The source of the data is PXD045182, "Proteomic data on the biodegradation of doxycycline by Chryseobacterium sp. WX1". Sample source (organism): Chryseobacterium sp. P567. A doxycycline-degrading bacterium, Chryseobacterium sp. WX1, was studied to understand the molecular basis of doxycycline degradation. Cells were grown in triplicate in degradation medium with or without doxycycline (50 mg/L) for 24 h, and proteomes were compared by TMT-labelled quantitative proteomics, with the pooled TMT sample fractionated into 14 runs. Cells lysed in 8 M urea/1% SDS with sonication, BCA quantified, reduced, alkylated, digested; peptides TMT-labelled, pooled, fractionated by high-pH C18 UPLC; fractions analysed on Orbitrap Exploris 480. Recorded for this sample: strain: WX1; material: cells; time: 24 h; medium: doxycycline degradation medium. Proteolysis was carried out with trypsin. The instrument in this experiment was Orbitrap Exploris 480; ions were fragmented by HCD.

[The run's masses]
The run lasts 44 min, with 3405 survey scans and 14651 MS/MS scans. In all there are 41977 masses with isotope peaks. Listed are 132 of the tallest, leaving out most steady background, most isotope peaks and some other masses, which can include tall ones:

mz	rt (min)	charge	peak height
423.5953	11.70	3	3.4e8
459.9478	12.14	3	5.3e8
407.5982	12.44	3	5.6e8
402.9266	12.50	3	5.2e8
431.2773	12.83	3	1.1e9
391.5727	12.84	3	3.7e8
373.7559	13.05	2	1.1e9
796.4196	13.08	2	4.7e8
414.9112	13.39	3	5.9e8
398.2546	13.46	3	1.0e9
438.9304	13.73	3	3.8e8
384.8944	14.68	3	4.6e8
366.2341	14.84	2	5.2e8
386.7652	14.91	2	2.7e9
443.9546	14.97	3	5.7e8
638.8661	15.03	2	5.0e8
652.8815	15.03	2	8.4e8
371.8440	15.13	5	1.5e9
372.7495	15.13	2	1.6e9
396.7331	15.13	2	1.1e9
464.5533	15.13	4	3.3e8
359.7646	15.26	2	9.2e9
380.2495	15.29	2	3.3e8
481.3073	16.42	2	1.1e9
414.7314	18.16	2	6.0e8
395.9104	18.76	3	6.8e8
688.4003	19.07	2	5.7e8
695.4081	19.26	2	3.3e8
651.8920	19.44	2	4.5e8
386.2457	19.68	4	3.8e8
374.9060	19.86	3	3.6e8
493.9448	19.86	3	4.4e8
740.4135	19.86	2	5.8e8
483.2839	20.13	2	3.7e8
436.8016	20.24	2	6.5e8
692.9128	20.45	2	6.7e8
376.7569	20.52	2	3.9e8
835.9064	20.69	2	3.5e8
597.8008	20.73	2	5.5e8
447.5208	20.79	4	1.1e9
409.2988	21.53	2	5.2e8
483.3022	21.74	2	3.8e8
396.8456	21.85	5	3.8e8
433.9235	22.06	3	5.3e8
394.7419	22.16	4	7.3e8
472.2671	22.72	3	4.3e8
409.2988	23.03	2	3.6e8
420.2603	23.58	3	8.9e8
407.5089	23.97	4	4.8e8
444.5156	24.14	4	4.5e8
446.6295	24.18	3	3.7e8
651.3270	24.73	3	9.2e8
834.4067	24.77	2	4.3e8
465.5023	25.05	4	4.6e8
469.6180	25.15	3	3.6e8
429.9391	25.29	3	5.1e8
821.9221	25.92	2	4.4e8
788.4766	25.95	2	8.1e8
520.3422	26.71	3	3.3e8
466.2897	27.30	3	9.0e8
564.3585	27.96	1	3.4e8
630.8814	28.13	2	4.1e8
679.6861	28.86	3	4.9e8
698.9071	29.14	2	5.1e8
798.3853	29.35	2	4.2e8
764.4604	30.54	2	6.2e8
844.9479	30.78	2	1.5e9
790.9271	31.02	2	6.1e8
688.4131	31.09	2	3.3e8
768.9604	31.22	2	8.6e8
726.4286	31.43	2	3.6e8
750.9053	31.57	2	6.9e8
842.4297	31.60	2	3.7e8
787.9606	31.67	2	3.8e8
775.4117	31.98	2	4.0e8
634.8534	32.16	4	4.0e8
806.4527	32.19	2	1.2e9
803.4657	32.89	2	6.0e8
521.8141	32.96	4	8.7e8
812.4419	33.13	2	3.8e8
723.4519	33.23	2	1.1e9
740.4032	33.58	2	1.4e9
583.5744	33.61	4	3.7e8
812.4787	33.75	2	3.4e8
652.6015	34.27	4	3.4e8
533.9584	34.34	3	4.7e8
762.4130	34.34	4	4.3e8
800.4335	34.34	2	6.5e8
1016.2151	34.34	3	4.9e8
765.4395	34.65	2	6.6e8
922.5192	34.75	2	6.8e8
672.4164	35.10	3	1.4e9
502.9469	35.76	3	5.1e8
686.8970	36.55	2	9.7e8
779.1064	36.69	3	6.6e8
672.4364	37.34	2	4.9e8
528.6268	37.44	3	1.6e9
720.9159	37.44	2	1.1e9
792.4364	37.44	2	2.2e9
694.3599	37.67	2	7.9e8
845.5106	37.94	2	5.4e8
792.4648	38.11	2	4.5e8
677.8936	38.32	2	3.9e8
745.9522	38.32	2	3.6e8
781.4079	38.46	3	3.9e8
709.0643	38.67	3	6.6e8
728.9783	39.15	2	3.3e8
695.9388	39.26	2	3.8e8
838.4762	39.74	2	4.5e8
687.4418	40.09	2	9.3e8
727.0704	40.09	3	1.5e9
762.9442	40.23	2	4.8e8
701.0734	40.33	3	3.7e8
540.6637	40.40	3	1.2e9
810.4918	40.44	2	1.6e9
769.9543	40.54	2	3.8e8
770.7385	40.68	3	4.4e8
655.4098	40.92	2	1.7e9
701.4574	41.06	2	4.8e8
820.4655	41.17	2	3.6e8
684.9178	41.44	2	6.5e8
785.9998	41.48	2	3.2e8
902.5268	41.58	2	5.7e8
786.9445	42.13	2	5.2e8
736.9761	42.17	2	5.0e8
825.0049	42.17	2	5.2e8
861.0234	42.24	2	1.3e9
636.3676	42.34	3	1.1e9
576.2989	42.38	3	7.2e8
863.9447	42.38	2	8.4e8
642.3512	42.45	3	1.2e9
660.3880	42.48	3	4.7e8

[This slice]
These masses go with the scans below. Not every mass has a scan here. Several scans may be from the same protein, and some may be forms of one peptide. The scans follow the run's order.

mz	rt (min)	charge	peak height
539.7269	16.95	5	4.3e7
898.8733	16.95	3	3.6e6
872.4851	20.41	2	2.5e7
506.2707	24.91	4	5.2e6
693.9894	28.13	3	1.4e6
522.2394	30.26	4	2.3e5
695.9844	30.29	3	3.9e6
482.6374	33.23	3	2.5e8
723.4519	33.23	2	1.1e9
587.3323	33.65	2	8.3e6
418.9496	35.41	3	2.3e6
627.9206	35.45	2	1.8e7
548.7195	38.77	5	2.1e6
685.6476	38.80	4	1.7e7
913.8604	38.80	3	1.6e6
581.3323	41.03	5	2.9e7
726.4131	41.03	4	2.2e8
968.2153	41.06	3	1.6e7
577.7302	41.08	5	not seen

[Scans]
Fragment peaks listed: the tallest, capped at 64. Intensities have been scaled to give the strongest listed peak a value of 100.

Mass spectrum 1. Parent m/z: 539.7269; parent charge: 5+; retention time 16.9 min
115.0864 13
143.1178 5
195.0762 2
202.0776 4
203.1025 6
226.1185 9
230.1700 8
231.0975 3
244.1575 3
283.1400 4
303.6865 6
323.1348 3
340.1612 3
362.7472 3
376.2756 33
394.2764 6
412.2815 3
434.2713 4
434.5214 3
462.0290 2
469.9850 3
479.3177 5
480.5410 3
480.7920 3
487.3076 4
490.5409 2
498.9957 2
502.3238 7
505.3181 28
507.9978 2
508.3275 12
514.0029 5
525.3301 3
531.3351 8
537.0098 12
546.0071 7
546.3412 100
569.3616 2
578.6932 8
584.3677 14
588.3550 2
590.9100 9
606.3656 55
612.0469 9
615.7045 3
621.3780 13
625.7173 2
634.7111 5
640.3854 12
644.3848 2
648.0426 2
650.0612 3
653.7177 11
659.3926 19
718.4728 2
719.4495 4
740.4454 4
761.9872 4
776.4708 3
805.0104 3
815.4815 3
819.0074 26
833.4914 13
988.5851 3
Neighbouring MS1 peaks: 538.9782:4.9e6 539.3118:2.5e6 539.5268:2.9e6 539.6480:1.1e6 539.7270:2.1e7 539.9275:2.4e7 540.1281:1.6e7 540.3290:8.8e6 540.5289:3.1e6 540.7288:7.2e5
Peak annotations:
376.2756,y1 +K(tmt)
505.3181,y2 +E
606.3656,y3 +T
303.6865,y3^2+
719.4495,y4 +I
776.4708,y5 +G
833.4914,y6 +G
362.7472,b2^2+ +(tmt)-K(tmt)H
412.2815,b3^2+ +V
590.9100,b4^2+ +K(tmt)
394.2764,b4^3+
718.4728,b7^2+ +PSA
479.3177,b7^3+
761.9872,b8^2+ +S
508.3275,b8^3+
819.0074,b9^2+ +N
546.3412,b9^3+
578.6932,b10^3+ +P
621.3780,b11^3+ +Q
640.3854,b12^3+ +G
988.5851,b13^2+ +G
659.3926,b13^3+
487.3076,y2-H2O
244.1575,y2-H2O^2+
588.3550,y3-H2O
815.4815,y6-H2O
203.1025,int TE-CO
226.1185,int PQ
231.0975,int TE
283.1400,int PQG
340.1612,int NPQ
230.1700,whole tag
Peptide call: (tmt)-K(tmt)HVK(tmt)PSASNPQGGITEK(tmt)
Match confidence: 99%
Protein: Large ribosomal subunit protein uL24 (rplX, A0A411DNG5, Chryseobacterium indologenes)

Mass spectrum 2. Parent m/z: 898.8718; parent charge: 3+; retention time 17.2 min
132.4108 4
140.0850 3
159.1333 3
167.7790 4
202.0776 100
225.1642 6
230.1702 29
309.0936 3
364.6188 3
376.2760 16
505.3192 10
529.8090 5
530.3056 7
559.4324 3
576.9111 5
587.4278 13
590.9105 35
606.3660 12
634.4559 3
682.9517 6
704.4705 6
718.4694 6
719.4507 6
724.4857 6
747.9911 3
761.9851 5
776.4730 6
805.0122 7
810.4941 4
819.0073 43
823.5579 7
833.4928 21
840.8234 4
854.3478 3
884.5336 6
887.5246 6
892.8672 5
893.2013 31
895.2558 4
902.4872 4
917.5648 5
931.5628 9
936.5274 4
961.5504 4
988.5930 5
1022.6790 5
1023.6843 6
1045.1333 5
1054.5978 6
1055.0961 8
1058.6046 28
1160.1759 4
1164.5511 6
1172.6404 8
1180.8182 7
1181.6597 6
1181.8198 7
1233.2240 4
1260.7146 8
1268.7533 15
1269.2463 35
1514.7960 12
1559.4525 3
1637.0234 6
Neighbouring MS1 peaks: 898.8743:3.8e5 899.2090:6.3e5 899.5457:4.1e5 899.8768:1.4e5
Same neutral mass as scan 1, in a different charge state and at about the same time. The peaks in common include that scan's b9^2+, b13^2+, y1, y2, y3, y4, y5 and y6.
Peak annotations:
376.2760,y1 +K(tmt)
505.3192,y2 +E
606.3660,y3 +T
719.4507,y4 +I
776.4730,y5 +G
833.4928,y6 +G
961.5504,y7 +Q
1058.6046,y8 +P
529.8090,y8^2+
1172.6404,y9 +N
1514.7960,y13
936.5274,y14^2+ +K(tmt)
1054.5978,y16^2+ +HV
587.4278,b1 +(tmt)-K(tmt)
724.4857,b2 +H
823.5579,b3 +V
1180.8182,b4 +K(tmt)
590.9105,b4^2+
682.9517,b6^2+ +PS
718.4694,b7^2+ +A
761.9851,b8^2+ +S
1637.0234,b9 +N
819.0073,b9^2+
931.5628,b11^2+ +PQ
988.5930,b13^2+ +GG
1045.1333,b14^2+ +I
1160.1759,b16^2+ +TE
810.4941,b9-NH3^2+
559.4324,a1
892.8672,precursor-H2O^3+
893.2013,precursor-NH3^3+
230.1702,whole tag
1055.0961,y16^2+ 13C
1181.8198,b4 13C
Peptide call: (tmt)-K(tmt)HVK(tmt)PSASNPQGGITEK(tmt)
Match confidence: 99%
Protein: Large ribosomal subunit protein uL24 (rplX, A0A411DNG5, Chryseobacterium indologenes)

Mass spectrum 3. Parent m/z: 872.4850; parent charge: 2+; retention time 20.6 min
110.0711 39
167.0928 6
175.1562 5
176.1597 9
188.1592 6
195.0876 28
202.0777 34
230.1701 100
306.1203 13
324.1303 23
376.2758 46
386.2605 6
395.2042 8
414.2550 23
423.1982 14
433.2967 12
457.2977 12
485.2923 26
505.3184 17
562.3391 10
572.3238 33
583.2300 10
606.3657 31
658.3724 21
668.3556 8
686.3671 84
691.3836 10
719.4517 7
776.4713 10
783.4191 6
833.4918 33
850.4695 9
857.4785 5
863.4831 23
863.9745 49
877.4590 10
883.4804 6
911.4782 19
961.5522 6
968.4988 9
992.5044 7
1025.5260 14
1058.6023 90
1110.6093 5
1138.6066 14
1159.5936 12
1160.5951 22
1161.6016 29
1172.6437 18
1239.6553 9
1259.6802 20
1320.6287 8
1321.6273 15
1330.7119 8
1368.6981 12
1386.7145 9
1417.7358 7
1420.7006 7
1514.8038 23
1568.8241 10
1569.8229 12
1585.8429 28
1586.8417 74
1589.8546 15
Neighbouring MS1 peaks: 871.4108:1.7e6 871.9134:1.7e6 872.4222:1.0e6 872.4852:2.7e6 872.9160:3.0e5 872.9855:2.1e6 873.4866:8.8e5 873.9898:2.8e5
Compared with scan 2, this peptide measures about 950.64 Da lighter. The peaks in common include that scan's y2, y3, y4, y5, y6, y7, y8 and y9.
Peak annotations:
376.2758,y1 +K(tmt)
505.3184,y2 +E
606.3657,y3 +T
719.4517,y4 +I
776.4713,y5 +G
833.4918,y6 +G
961.5522,y7 +Q
1058.6023,y8 +P
1172.6437,y9 +N
1259.6802,y10 +S
1330.7119,y11 +A
1417.7358,y12 +S
414.2550,b2 +(tmt)-PS
485.2923,b3 +A
572.3238,b4 +S
686.3671,b5 +N
783.4191,b6 +P
911.4782,b7 +Q
968.4988,b8 +G
1025.5260,b9 +G
1138.6066,b10 +I
1239.6553,b11 +T
1368.6981,b12 +E
668.3556,b5-H2O
386.2605,a2
457.2977,a3
658.3724,a5
883.4804,a7
1110.6093,a10
863.4831,precursor-H2O^2+
863.9745,precursor-NH3^2+
230.1701,whole tag
Peptide call: (tmt)-PSASNPQGGITEK(tmt)
Match confidence: 99%
Protein: Large ribosomal subunit protein uL24 (rplX, A0A411DNG5, Chryseobacterium indologenes)

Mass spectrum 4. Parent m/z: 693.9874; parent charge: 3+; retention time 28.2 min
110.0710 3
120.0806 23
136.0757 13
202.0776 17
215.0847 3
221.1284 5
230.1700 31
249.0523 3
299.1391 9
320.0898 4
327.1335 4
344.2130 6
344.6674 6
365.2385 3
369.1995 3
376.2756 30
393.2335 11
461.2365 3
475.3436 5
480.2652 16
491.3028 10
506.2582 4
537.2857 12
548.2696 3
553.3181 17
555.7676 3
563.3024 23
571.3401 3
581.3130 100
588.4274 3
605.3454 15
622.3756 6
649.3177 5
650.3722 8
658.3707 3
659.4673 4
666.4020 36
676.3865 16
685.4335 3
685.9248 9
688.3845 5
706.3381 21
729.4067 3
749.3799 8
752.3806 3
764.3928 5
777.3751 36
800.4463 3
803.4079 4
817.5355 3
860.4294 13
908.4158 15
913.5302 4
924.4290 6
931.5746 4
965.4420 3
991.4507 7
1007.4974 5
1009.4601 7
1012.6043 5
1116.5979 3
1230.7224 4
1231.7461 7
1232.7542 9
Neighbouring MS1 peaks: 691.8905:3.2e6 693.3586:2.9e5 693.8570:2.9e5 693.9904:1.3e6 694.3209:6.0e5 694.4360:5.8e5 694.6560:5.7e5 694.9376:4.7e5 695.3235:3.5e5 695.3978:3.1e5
Peak annotations:
376.2756,y1 +K(tmt)
491.3028,y2 +D
605.3454,y3 +N
752.3806,y4 +M(ox)
924.4290,y6 +GD
461.2365,b2 +(tmt)-AC(cam)
548.2696,b3 +S
649.3177,b4 +T
706.3381,b5 +G
777.3751,b6 +A
908.4158,b7 +M
1009.4601,b8 +T
688.3845,y4-CH4SO
803.4079,y5-CH4SO
860.4294,y6-CH4SO
1007.4974,y7-CH4SO
991.4507,b8-H2O
749.3799,a6
320.0898,int GDM(ox)
120.0806,imm. F
230.1700,whole tag
Peptide call: (tmt)-AC(cam)STGAMTFGDM(ox)NDK(tmt)
Match confidence: 99%
Protein: 4Fe-4S dicluster domain-containing protein (EU348_18225, A0A411DRM4, Chryseobacterium indologenes)

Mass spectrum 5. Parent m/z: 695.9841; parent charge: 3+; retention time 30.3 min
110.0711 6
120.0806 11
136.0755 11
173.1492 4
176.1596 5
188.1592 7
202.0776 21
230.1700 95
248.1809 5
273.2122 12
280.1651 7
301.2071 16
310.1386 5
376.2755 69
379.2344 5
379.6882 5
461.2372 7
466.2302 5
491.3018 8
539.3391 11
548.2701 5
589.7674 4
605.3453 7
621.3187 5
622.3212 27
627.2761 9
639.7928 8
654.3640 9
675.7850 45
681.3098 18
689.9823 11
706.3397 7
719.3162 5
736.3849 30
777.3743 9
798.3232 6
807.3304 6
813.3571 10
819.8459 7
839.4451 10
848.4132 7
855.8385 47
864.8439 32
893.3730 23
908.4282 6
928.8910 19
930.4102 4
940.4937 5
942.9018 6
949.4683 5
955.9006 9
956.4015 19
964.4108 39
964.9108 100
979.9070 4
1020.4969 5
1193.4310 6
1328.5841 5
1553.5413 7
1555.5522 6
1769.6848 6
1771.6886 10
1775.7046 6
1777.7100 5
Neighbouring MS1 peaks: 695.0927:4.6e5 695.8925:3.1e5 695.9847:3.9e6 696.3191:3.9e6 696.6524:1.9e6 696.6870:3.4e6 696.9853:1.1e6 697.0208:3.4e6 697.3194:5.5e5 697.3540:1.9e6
Compared with scan 4, this peptide measures about 5.99 Da heavier. Shared peaks include that scan's b2, b3, b5, b6, y1, y2 and y3. Moved by the same mass: that scan's y6 to 930.4102.
Peak annotations:
376.2755,y1 +K(tmt)
491.3018,y2 +D
605.3453,y3 +N
736.3849,y4 +M
930.4102,y6 +GD(na)
589.7674,y8^2+ +TF
719.3162,y11^2+ +GAM
813.3571,y13^2+ +ST
893.3730,y14^2+ +C(cam)
301.2071,b1 +(tmt)-A
461.2372,b2 +C(cam)
548.2701,b3 +S
706.3397,b5 +TG
777.3743,b6 +A
273.2122,a1
689.9823,precursor-H2O^3+
120.0806,imm. F
230.1700,whole tag
Peptide call: (tmt)-AC(cam)STGAMTFGDMNDK(tmt), carrying a sodium ion in place of a proton (+21.982 Da) at an undetermined site
Match confidence: 90%
Protein: 4Fe-4S dicluster domain-containing protein (EU348_18225, A0A411DRM4, Chryseobacterium indologenes)

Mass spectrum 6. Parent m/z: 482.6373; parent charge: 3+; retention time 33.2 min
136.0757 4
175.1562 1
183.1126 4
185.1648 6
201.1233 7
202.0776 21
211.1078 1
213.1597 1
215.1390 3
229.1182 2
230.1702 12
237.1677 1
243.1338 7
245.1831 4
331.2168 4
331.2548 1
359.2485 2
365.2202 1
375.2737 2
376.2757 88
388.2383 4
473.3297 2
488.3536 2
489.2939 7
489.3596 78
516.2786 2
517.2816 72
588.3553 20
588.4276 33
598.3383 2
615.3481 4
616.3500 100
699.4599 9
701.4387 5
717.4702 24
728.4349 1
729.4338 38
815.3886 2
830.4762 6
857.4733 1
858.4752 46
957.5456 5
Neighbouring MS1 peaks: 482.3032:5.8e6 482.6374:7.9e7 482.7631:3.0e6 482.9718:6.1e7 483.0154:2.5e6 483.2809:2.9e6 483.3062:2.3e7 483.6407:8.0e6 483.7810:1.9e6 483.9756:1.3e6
Peak annotations:
376.2757,y1 +K(tmt)
489.3596,y2 +I
245.1831,y2^2+
588.4276,y3 +V
717.4702,y4 +E
331.2168,b1 +(tmt)-T
388.2383,b2 +G
517.2816,b3 +E
616.3500,b4 +V
729.4338,b5 +I
858.4752,b6 +E
957.5456,b7 +V
359.2485,y1-NH3
699.4599,y4-H2O
598.3383,b4-H2O
588.3553,a4
701.4387,a5
830.4762,a6
185.1648,int VI-CO
201.1233,int EV-CO
211.1078,int EV-H2O
213.1597,int VI
215.1390,int IE-CO
229.1182,int EV
243.1338,int IE
230.1702,whole tag
Peptide call: (tmt)-TGEVIEVIK(tmt)
Match confidence: 99%
Protein: Large ribosomal subunit protein uL24 (rplX, A0A411DNG5, Chryseobacterium indologenes)

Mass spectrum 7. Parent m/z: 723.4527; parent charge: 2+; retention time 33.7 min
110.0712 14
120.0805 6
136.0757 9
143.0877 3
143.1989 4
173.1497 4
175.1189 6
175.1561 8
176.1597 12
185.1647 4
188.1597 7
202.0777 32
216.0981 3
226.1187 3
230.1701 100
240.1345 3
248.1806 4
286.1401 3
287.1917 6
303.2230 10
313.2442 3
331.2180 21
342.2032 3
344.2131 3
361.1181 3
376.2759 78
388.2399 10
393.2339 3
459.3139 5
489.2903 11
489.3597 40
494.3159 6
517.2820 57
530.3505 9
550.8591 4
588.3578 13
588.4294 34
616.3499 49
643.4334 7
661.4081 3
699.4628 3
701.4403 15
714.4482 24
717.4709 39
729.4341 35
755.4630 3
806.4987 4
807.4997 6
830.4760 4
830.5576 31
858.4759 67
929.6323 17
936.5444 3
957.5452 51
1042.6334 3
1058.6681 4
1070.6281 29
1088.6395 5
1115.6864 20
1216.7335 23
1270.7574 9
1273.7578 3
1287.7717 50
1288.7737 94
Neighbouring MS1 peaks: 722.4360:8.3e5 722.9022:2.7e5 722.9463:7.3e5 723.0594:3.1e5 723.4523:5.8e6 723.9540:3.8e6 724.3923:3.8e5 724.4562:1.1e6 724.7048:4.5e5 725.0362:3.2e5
Same neutral mass as scan 6, in a different charge state. Recurring here: scan 6's b4, b5, b6, b7, y1, y2, y3 and y4.
Peak annotations:
376.2759,y1 +K(tmt)
489.3597,y2 +I
588.4294,y3 +V
717.4709,y4 +E
830.5576,y5 +I
929.6323,y6 +V
1058.6681,y7 +E
1115.6864,y8 +G
331.2180,b1 +(tmt)-T
388.2399,b2 +G
517.2820,b3 +E
616.3499,b4 +V
729.4341,b5 +I
858.4759,b6 +E
957.5452,b7 +V
1070.6281,b8 +I
699.4628,y4-H2O
303.2230,a1
489.2903,a3
588.3578,a4
701.4403,a5
1042.6334,a8
714.4482,precursor-H2O^2+
286.1401,int GEV
342.2032,int EVI
230.1701,whole tag
Peptide call: (tmt)-TGEVIEVIK(tmt)
Match confidence: 99%
Protein: Large ribosomal subunit protein uL24 (rplX, A0A411DNG5, Chryseobacterium indologenes)

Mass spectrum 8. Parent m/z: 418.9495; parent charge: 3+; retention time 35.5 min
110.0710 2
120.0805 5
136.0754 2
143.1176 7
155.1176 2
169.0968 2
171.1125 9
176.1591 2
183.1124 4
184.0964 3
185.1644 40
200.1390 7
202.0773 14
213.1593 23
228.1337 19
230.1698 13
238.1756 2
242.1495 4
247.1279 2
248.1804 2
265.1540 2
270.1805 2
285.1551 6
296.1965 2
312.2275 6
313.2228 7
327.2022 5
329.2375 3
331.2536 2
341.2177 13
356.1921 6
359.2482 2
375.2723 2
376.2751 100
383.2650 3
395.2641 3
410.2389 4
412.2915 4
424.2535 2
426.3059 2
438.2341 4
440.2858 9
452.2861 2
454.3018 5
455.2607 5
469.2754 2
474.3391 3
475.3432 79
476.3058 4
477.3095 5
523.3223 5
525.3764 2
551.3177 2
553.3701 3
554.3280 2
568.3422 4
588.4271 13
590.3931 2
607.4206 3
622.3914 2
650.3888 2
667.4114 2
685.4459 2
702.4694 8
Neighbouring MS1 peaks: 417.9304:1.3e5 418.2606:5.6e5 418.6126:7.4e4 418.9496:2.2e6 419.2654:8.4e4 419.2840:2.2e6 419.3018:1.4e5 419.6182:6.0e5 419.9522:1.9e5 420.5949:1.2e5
Peak annotations:
376.2751,y1 +K(tmt)
475.3432,y2 +V
238.1756,y2^2+
588.4271,y3 +I
702.4694,y4 +N
213.1593,b2 +VI
312.2275,b3 +V
383.2650,b4 +A
440.2858,b5 +G
553.3701,b6 +L
667.4114,b7 +N
359.2482,y1-NH3
685.4459,y4-NH3
650.3888,b7-NH3
185.1644,a2
412.2915,a5
525.3764,a6
143.1176,int VA-CO
171.1125,int VA
200.1390,int LN-CO
228.1337,int LN
242.1495,int AGL
285.1551,int GLN
327.2022,int NIV
341.2177,int LNI
356.1921,int AGLN
230.1698,whole tag
Peptide call: VIVAGLNIVK(tmt)
Match confidence: 99%
Protein: Large ribosomal subunit protein uL24 (rplX, A0A411DNG5, Chryseobacterium indologenes)

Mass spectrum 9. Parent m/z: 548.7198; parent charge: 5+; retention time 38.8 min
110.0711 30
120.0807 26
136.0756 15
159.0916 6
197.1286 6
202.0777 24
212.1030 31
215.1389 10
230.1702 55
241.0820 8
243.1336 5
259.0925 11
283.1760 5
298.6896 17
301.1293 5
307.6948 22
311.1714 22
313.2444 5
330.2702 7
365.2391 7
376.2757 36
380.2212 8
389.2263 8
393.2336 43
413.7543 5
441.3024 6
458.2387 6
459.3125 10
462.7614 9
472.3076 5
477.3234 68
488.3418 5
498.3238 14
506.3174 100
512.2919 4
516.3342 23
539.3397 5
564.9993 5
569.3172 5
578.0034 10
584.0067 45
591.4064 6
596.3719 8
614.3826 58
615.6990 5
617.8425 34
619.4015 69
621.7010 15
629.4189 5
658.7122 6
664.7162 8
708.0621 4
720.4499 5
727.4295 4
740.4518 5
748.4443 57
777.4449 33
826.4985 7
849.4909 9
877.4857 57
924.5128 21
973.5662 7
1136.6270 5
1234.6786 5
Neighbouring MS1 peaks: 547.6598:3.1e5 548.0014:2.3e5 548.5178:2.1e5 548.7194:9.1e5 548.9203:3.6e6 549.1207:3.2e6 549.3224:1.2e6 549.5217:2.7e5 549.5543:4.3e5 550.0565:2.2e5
Peak annotations:
376.2757,y1 +K(tmt)
477.3234,y2 +T
614.3826,y3 +H
307.6948,y3^2+
777.4449,y4 +Y
389.2263,y4^2+
924.5128,y5 +F
462.7614,y5^2+
512.2919,y6^2+ +V
569.3172,y7^2+ +N
1234.6786,y8 +P
617.8425,y8^2+
564.9993,y10^3+ +TK(tmt)
584.0067,y11^3+ +G
621.7010,y12^3+ +I
664.7162,y13^3+ +E
393.2336,b1 +(tmt)-Y
506.3174,b2 +L
619.4015,b3 +L
748.4443,b4 +E
877.4857,b5 +E
459.3125,y2-H2O
596.3719,y3-H2O
298.6896,y3-H2O^2+
380.2212,y4-H2O^2+
365.2391,a1
591.4064,a3
720.4499,a4
849.4909,a5
212.1030,int PN
215.1389,int LE-CO
241.0820,int EE-H2O
243.1336,int LE
259.0925,int EE
301.1293,int YH
311.1714,int PNV
458.2387,int PNVF
498.3238,int GTK(tmt)-H2O
516.3342,int GTK(tmt)
629.4189,int IGTK(tmt)
110.0711,imm. H
120.0807,imm. F
136.0756,imm. Y
230.1702,whole tag
Peptide call: (tmt)-YLLEEIGTK(tmt)PNVFYHTK(tmt)
Match confidence: 99%
Protein: 4Fe-4S dicluster domain-containing protein (EU348_18225, A0A411DRM4, Chryseobacterium indologenes)

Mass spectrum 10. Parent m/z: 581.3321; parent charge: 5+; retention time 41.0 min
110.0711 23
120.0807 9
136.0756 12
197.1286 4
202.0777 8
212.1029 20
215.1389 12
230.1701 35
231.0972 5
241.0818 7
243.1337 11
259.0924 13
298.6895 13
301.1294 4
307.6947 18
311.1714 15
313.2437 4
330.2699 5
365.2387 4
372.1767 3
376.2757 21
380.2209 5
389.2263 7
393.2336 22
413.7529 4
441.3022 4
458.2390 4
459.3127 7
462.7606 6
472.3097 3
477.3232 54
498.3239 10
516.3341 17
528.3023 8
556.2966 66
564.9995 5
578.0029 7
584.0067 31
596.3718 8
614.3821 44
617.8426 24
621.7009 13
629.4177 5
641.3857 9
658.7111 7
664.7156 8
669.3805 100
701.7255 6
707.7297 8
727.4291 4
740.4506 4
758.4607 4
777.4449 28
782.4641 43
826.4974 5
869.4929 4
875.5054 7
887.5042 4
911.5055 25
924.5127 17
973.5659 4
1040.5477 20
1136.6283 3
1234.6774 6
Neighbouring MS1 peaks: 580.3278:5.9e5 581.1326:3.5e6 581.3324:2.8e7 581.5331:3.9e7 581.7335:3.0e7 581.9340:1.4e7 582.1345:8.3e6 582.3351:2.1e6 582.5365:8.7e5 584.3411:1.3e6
Relative to scan 9, the neutral mass is about 163.06 Da heavier. The peaks in common include scan 9's y5, y5^2+, y8, y8^2+, y10^3+, y11^3+, y12^3+ and y13^3+. Shifted by that mass: that scan's b2 to 669.3805 (b3 here), b3 to 782.4641 (b4 here), b4 to 911.5055 (b5 here), b5 to 1040.5477 (b6 here).
Peak annotations:
376.2757,y1 +K(tmt)
477.3232,y2 +T
614.3821,y3 +H
307.6947,y3^2+
777.4449,y4 +Y
389.2263,y4^2+
924.5127,y5 +F
462.7606,y5^2+
1234.6774,y8 +PNV
617.8426,y8^2+
564.9995,y10^3+ +TK(tmt)
875.5054,y11^2+ +G
584.0067,y11^3+
621.7009,y12^3+ +I
664.7156,y13^3+ +E
707.7297,y14^3+ +E
393.2336,b1 +(tmt)-Y
556.2966,b2 +Y
669.3805,b3 +L
782.4641,b4 +L
911.5055,b5 +E
1040.5477,b6 +E
459.3127,y2-H2O
596.3718,y3-H2O
298.6895,y3-H2O^2+
380.2209,y4-H2O^2+
1136.6283,b15-NH3^2+
365.2387,a1
528.3023,a2
641.3857,a3
212.1029,int PN
215.1389,int LE-CO
231.0972,int EE-CO
241.0818,int EE-H2O
243.1337,int LE
259.0924,int EE
301.1294,int YH
311.1714,int PNV
372.1767,int LEE
458.2390,int PNVF
498.3239,int GTK(tmt)-H2O
516.3341,int GTK(tmt)
629.4177,int IGTK(tmt)
110.0711,imm. H
120.0807,imm. F
136.0756,imm. Y
230.1701,whole tag
Peptide call: (tmt)-YYLLEEIGTK(tmt)PNVFYHTK(tmt)
Match confidence: 99%
Protein: 4Fe-4S dicluster domain-containing protein (EU348_18225, A0A411DRM4, Chryseobacterium indologenes)

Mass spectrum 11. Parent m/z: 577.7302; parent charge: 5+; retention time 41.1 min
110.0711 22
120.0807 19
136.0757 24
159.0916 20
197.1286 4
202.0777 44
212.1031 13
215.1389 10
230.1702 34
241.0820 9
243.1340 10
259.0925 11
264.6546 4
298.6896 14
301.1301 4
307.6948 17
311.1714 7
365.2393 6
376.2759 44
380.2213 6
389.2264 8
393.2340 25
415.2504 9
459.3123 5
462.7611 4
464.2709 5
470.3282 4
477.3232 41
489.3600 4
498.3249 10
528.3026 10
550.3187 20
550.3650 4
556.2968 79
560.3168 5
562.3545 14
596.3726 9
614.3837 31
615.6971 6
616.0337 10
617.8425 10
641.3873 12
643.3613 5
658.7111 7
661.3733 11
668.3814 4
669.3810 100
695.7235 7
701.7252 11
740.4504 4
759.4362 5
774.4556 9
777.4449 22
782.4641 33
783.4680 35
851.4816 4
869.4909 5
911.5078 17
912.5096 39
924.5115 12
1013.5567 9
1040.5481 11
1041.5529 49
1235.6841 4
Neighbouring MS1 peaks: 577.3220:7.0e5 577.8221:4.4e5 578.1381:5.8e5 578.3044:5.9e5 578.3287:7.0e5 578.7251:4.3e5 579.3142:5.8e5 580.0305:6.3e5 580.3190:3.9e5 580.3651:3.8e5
Against scan 10, this peptide measures about 18.01 Da lighter. Recurring here: that scan's y2, y3, y3^2+, y4, y4^2+, y5, y5^2+ and y8^2+. Shifted by that mass, divided by the ion's charge: that scan's y12^3+ to 615.6971, y13^3+ to 658.7111, y14^3+ to 701.7252.
Peak annotations:
376.2759,y1 +K(tmt)
477.3232,y2 +T
614.3837,y3 +H
307.6948,y3^2+
777.4449,y4 +Y
389.2264,y4^2+
924.5115,y5 +F
462.7611,y5^2+
617.8425,y8^2+ +PNV
615.6971,y12^3+
658.7111,y13^3+ +E
701.7252,y14^3+ +E
393.2340,b1 +(tmt)-Y
556.2968,b2 +Y
669.3810,b3 +L
782.4641,b4 +L
911.5078,b5 +E
1040.5481,b6 +E
459.3123,y2-H2O
596.3726,y3-H2O
298.6896,y3-H2O^2+
759.4362,y4-H2O
380.2213,y4-H2O^2+
560.3168,y7-H2O^2+
365.2393,a1
528.3026,a2
641.3873,a3
212.1031,int PN
215.1389,int LE-CO
241.0820,int EE-H2O
243.1340,int LE
259.0925,int EE
301.1301,int YH
311.1714,int PNV
498.3249,int GT(-h2o)K(tmt)
110.0711,imm. H
120.0807,imm. F
136.0757,imm. Y
230.1702,whole tag
616.0337,y12^3+ 13C
Peptide call: (tmt)-YYLLEEIGT(-h2o)K(tmt)PNVFYHTK(tmt)
Match confidence: 85%
Protein: 4Fe-4S dicluster domain-containing protein (EU348_18225, A0A411DRM4, Chryseobacterium indologenes)

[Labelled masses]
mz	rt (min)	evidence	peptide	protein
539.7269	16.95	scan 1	(tmt)-K(tmt)HVK(tmt)PSASNPQGGITEK(tmt)	rplX
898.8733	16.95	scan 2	(tmt)-K(tmt)HVK(tmt)PSASNPQGGITEK(tmt)	rplX
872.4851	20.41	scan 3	(tmt)-PSASNPQGGITEK(tmt)	rplX
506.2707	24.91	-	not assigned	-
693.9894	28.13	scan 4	(tmt)-AC(cam)STGAMTFGDM(ox)NDK(tmt)	4Fe-4S dicluster domain-containing protein (A0A411DRM4)
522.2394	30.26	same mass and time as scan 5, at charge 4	(tmt)-AC(cam)STGAMTFGDMNDK(tmt) and a sodium ion in place of a proton (+21.982 Da), position not fixed by the fragments	4Fe-4S dicluster domain-containing protein (A0A411DRM4)
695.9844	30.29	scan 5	(tmt)-AC(cam)STGAMTFGDMNDK(tmt) + a sodium ion in place of a proton (+21.982 Da) (site open)	4Fe-4S dicluster domain-containing protein (A0A411DRM4)
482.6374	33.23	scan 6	(tmt)-TGEVIEVIK(tmt)	rplX
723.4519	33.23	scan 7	(tmt)-TGEVIEVIK(tmt)	rplX
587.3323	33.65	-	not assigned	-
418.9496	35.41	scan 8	VIVAGLNIVK(tmt)	rplX
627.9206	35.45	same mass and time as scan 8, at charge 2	VIVAGLNIVK(tmt)	rplX
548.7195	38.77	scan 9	(tmt)-YLLEEIGTK(tmt)PNVFYHTK(tmt)	4Fe-4S dicluster domain-containing protein (A0A411DRM4)
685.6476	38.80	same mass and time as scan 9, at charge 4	(tmt)-YLLEEIGTK(tmt)PNVFYHTK(tmt)	4Fe-4S dicluster domain-containing protein (A0A411DRM4)
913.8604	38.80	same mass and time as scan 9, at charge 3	(tmt)-YLLEEIGTK(tmt)PNVFYHTK(tmt)	4Fe-4S dicluster domain-containing protein (A0A411DRM4)
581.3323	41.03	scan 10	(tmt)-YYLLEEIGTK(tmt)PNVFYHTK(tmt)	4Fe-4S dicluster domain-containing protein (A0A411DRM4)
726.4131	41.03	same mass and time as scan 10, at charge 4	(tmt)-YYLLEEIGTK(tmt)PNVFYHTK(tmt)	4Fe-4S dicluster domain-containing protein (A0A411DRM4)
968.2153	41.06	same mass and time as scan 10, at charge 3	(tmt)-YYLLEEIGTK(tmt)PNVFYHTK(tmt)	4Fe-4S dicluster domain-containing protein (A0A411DRM4)
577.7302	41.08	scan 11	(tmt)-YYLLEEIGT(-h2o)K(tmt)PNVFYHTK(tmt)	4Fe-4S dicluster domain-containing protein (A0A411DRM4)

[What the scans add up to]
- Scans 1, 2, 3, 6, 7 and 8: 4 peptides of Large ribosomal subunit protein uL24 (rplX, A0A411DNG5, Chryseobacterium indologenes). These scans cover residues 25-33 and 41-67 of its 108 residues.
- Scans 4, 5, 9, 10 and 11: 3 peptides of 4Fe-4S dicluster domain-containing protein (EU348_18225, A0A411DRM4, Chryseobacterium indologenes). These scans cover residues 968-982 and 996-1013 of its 1020 residues.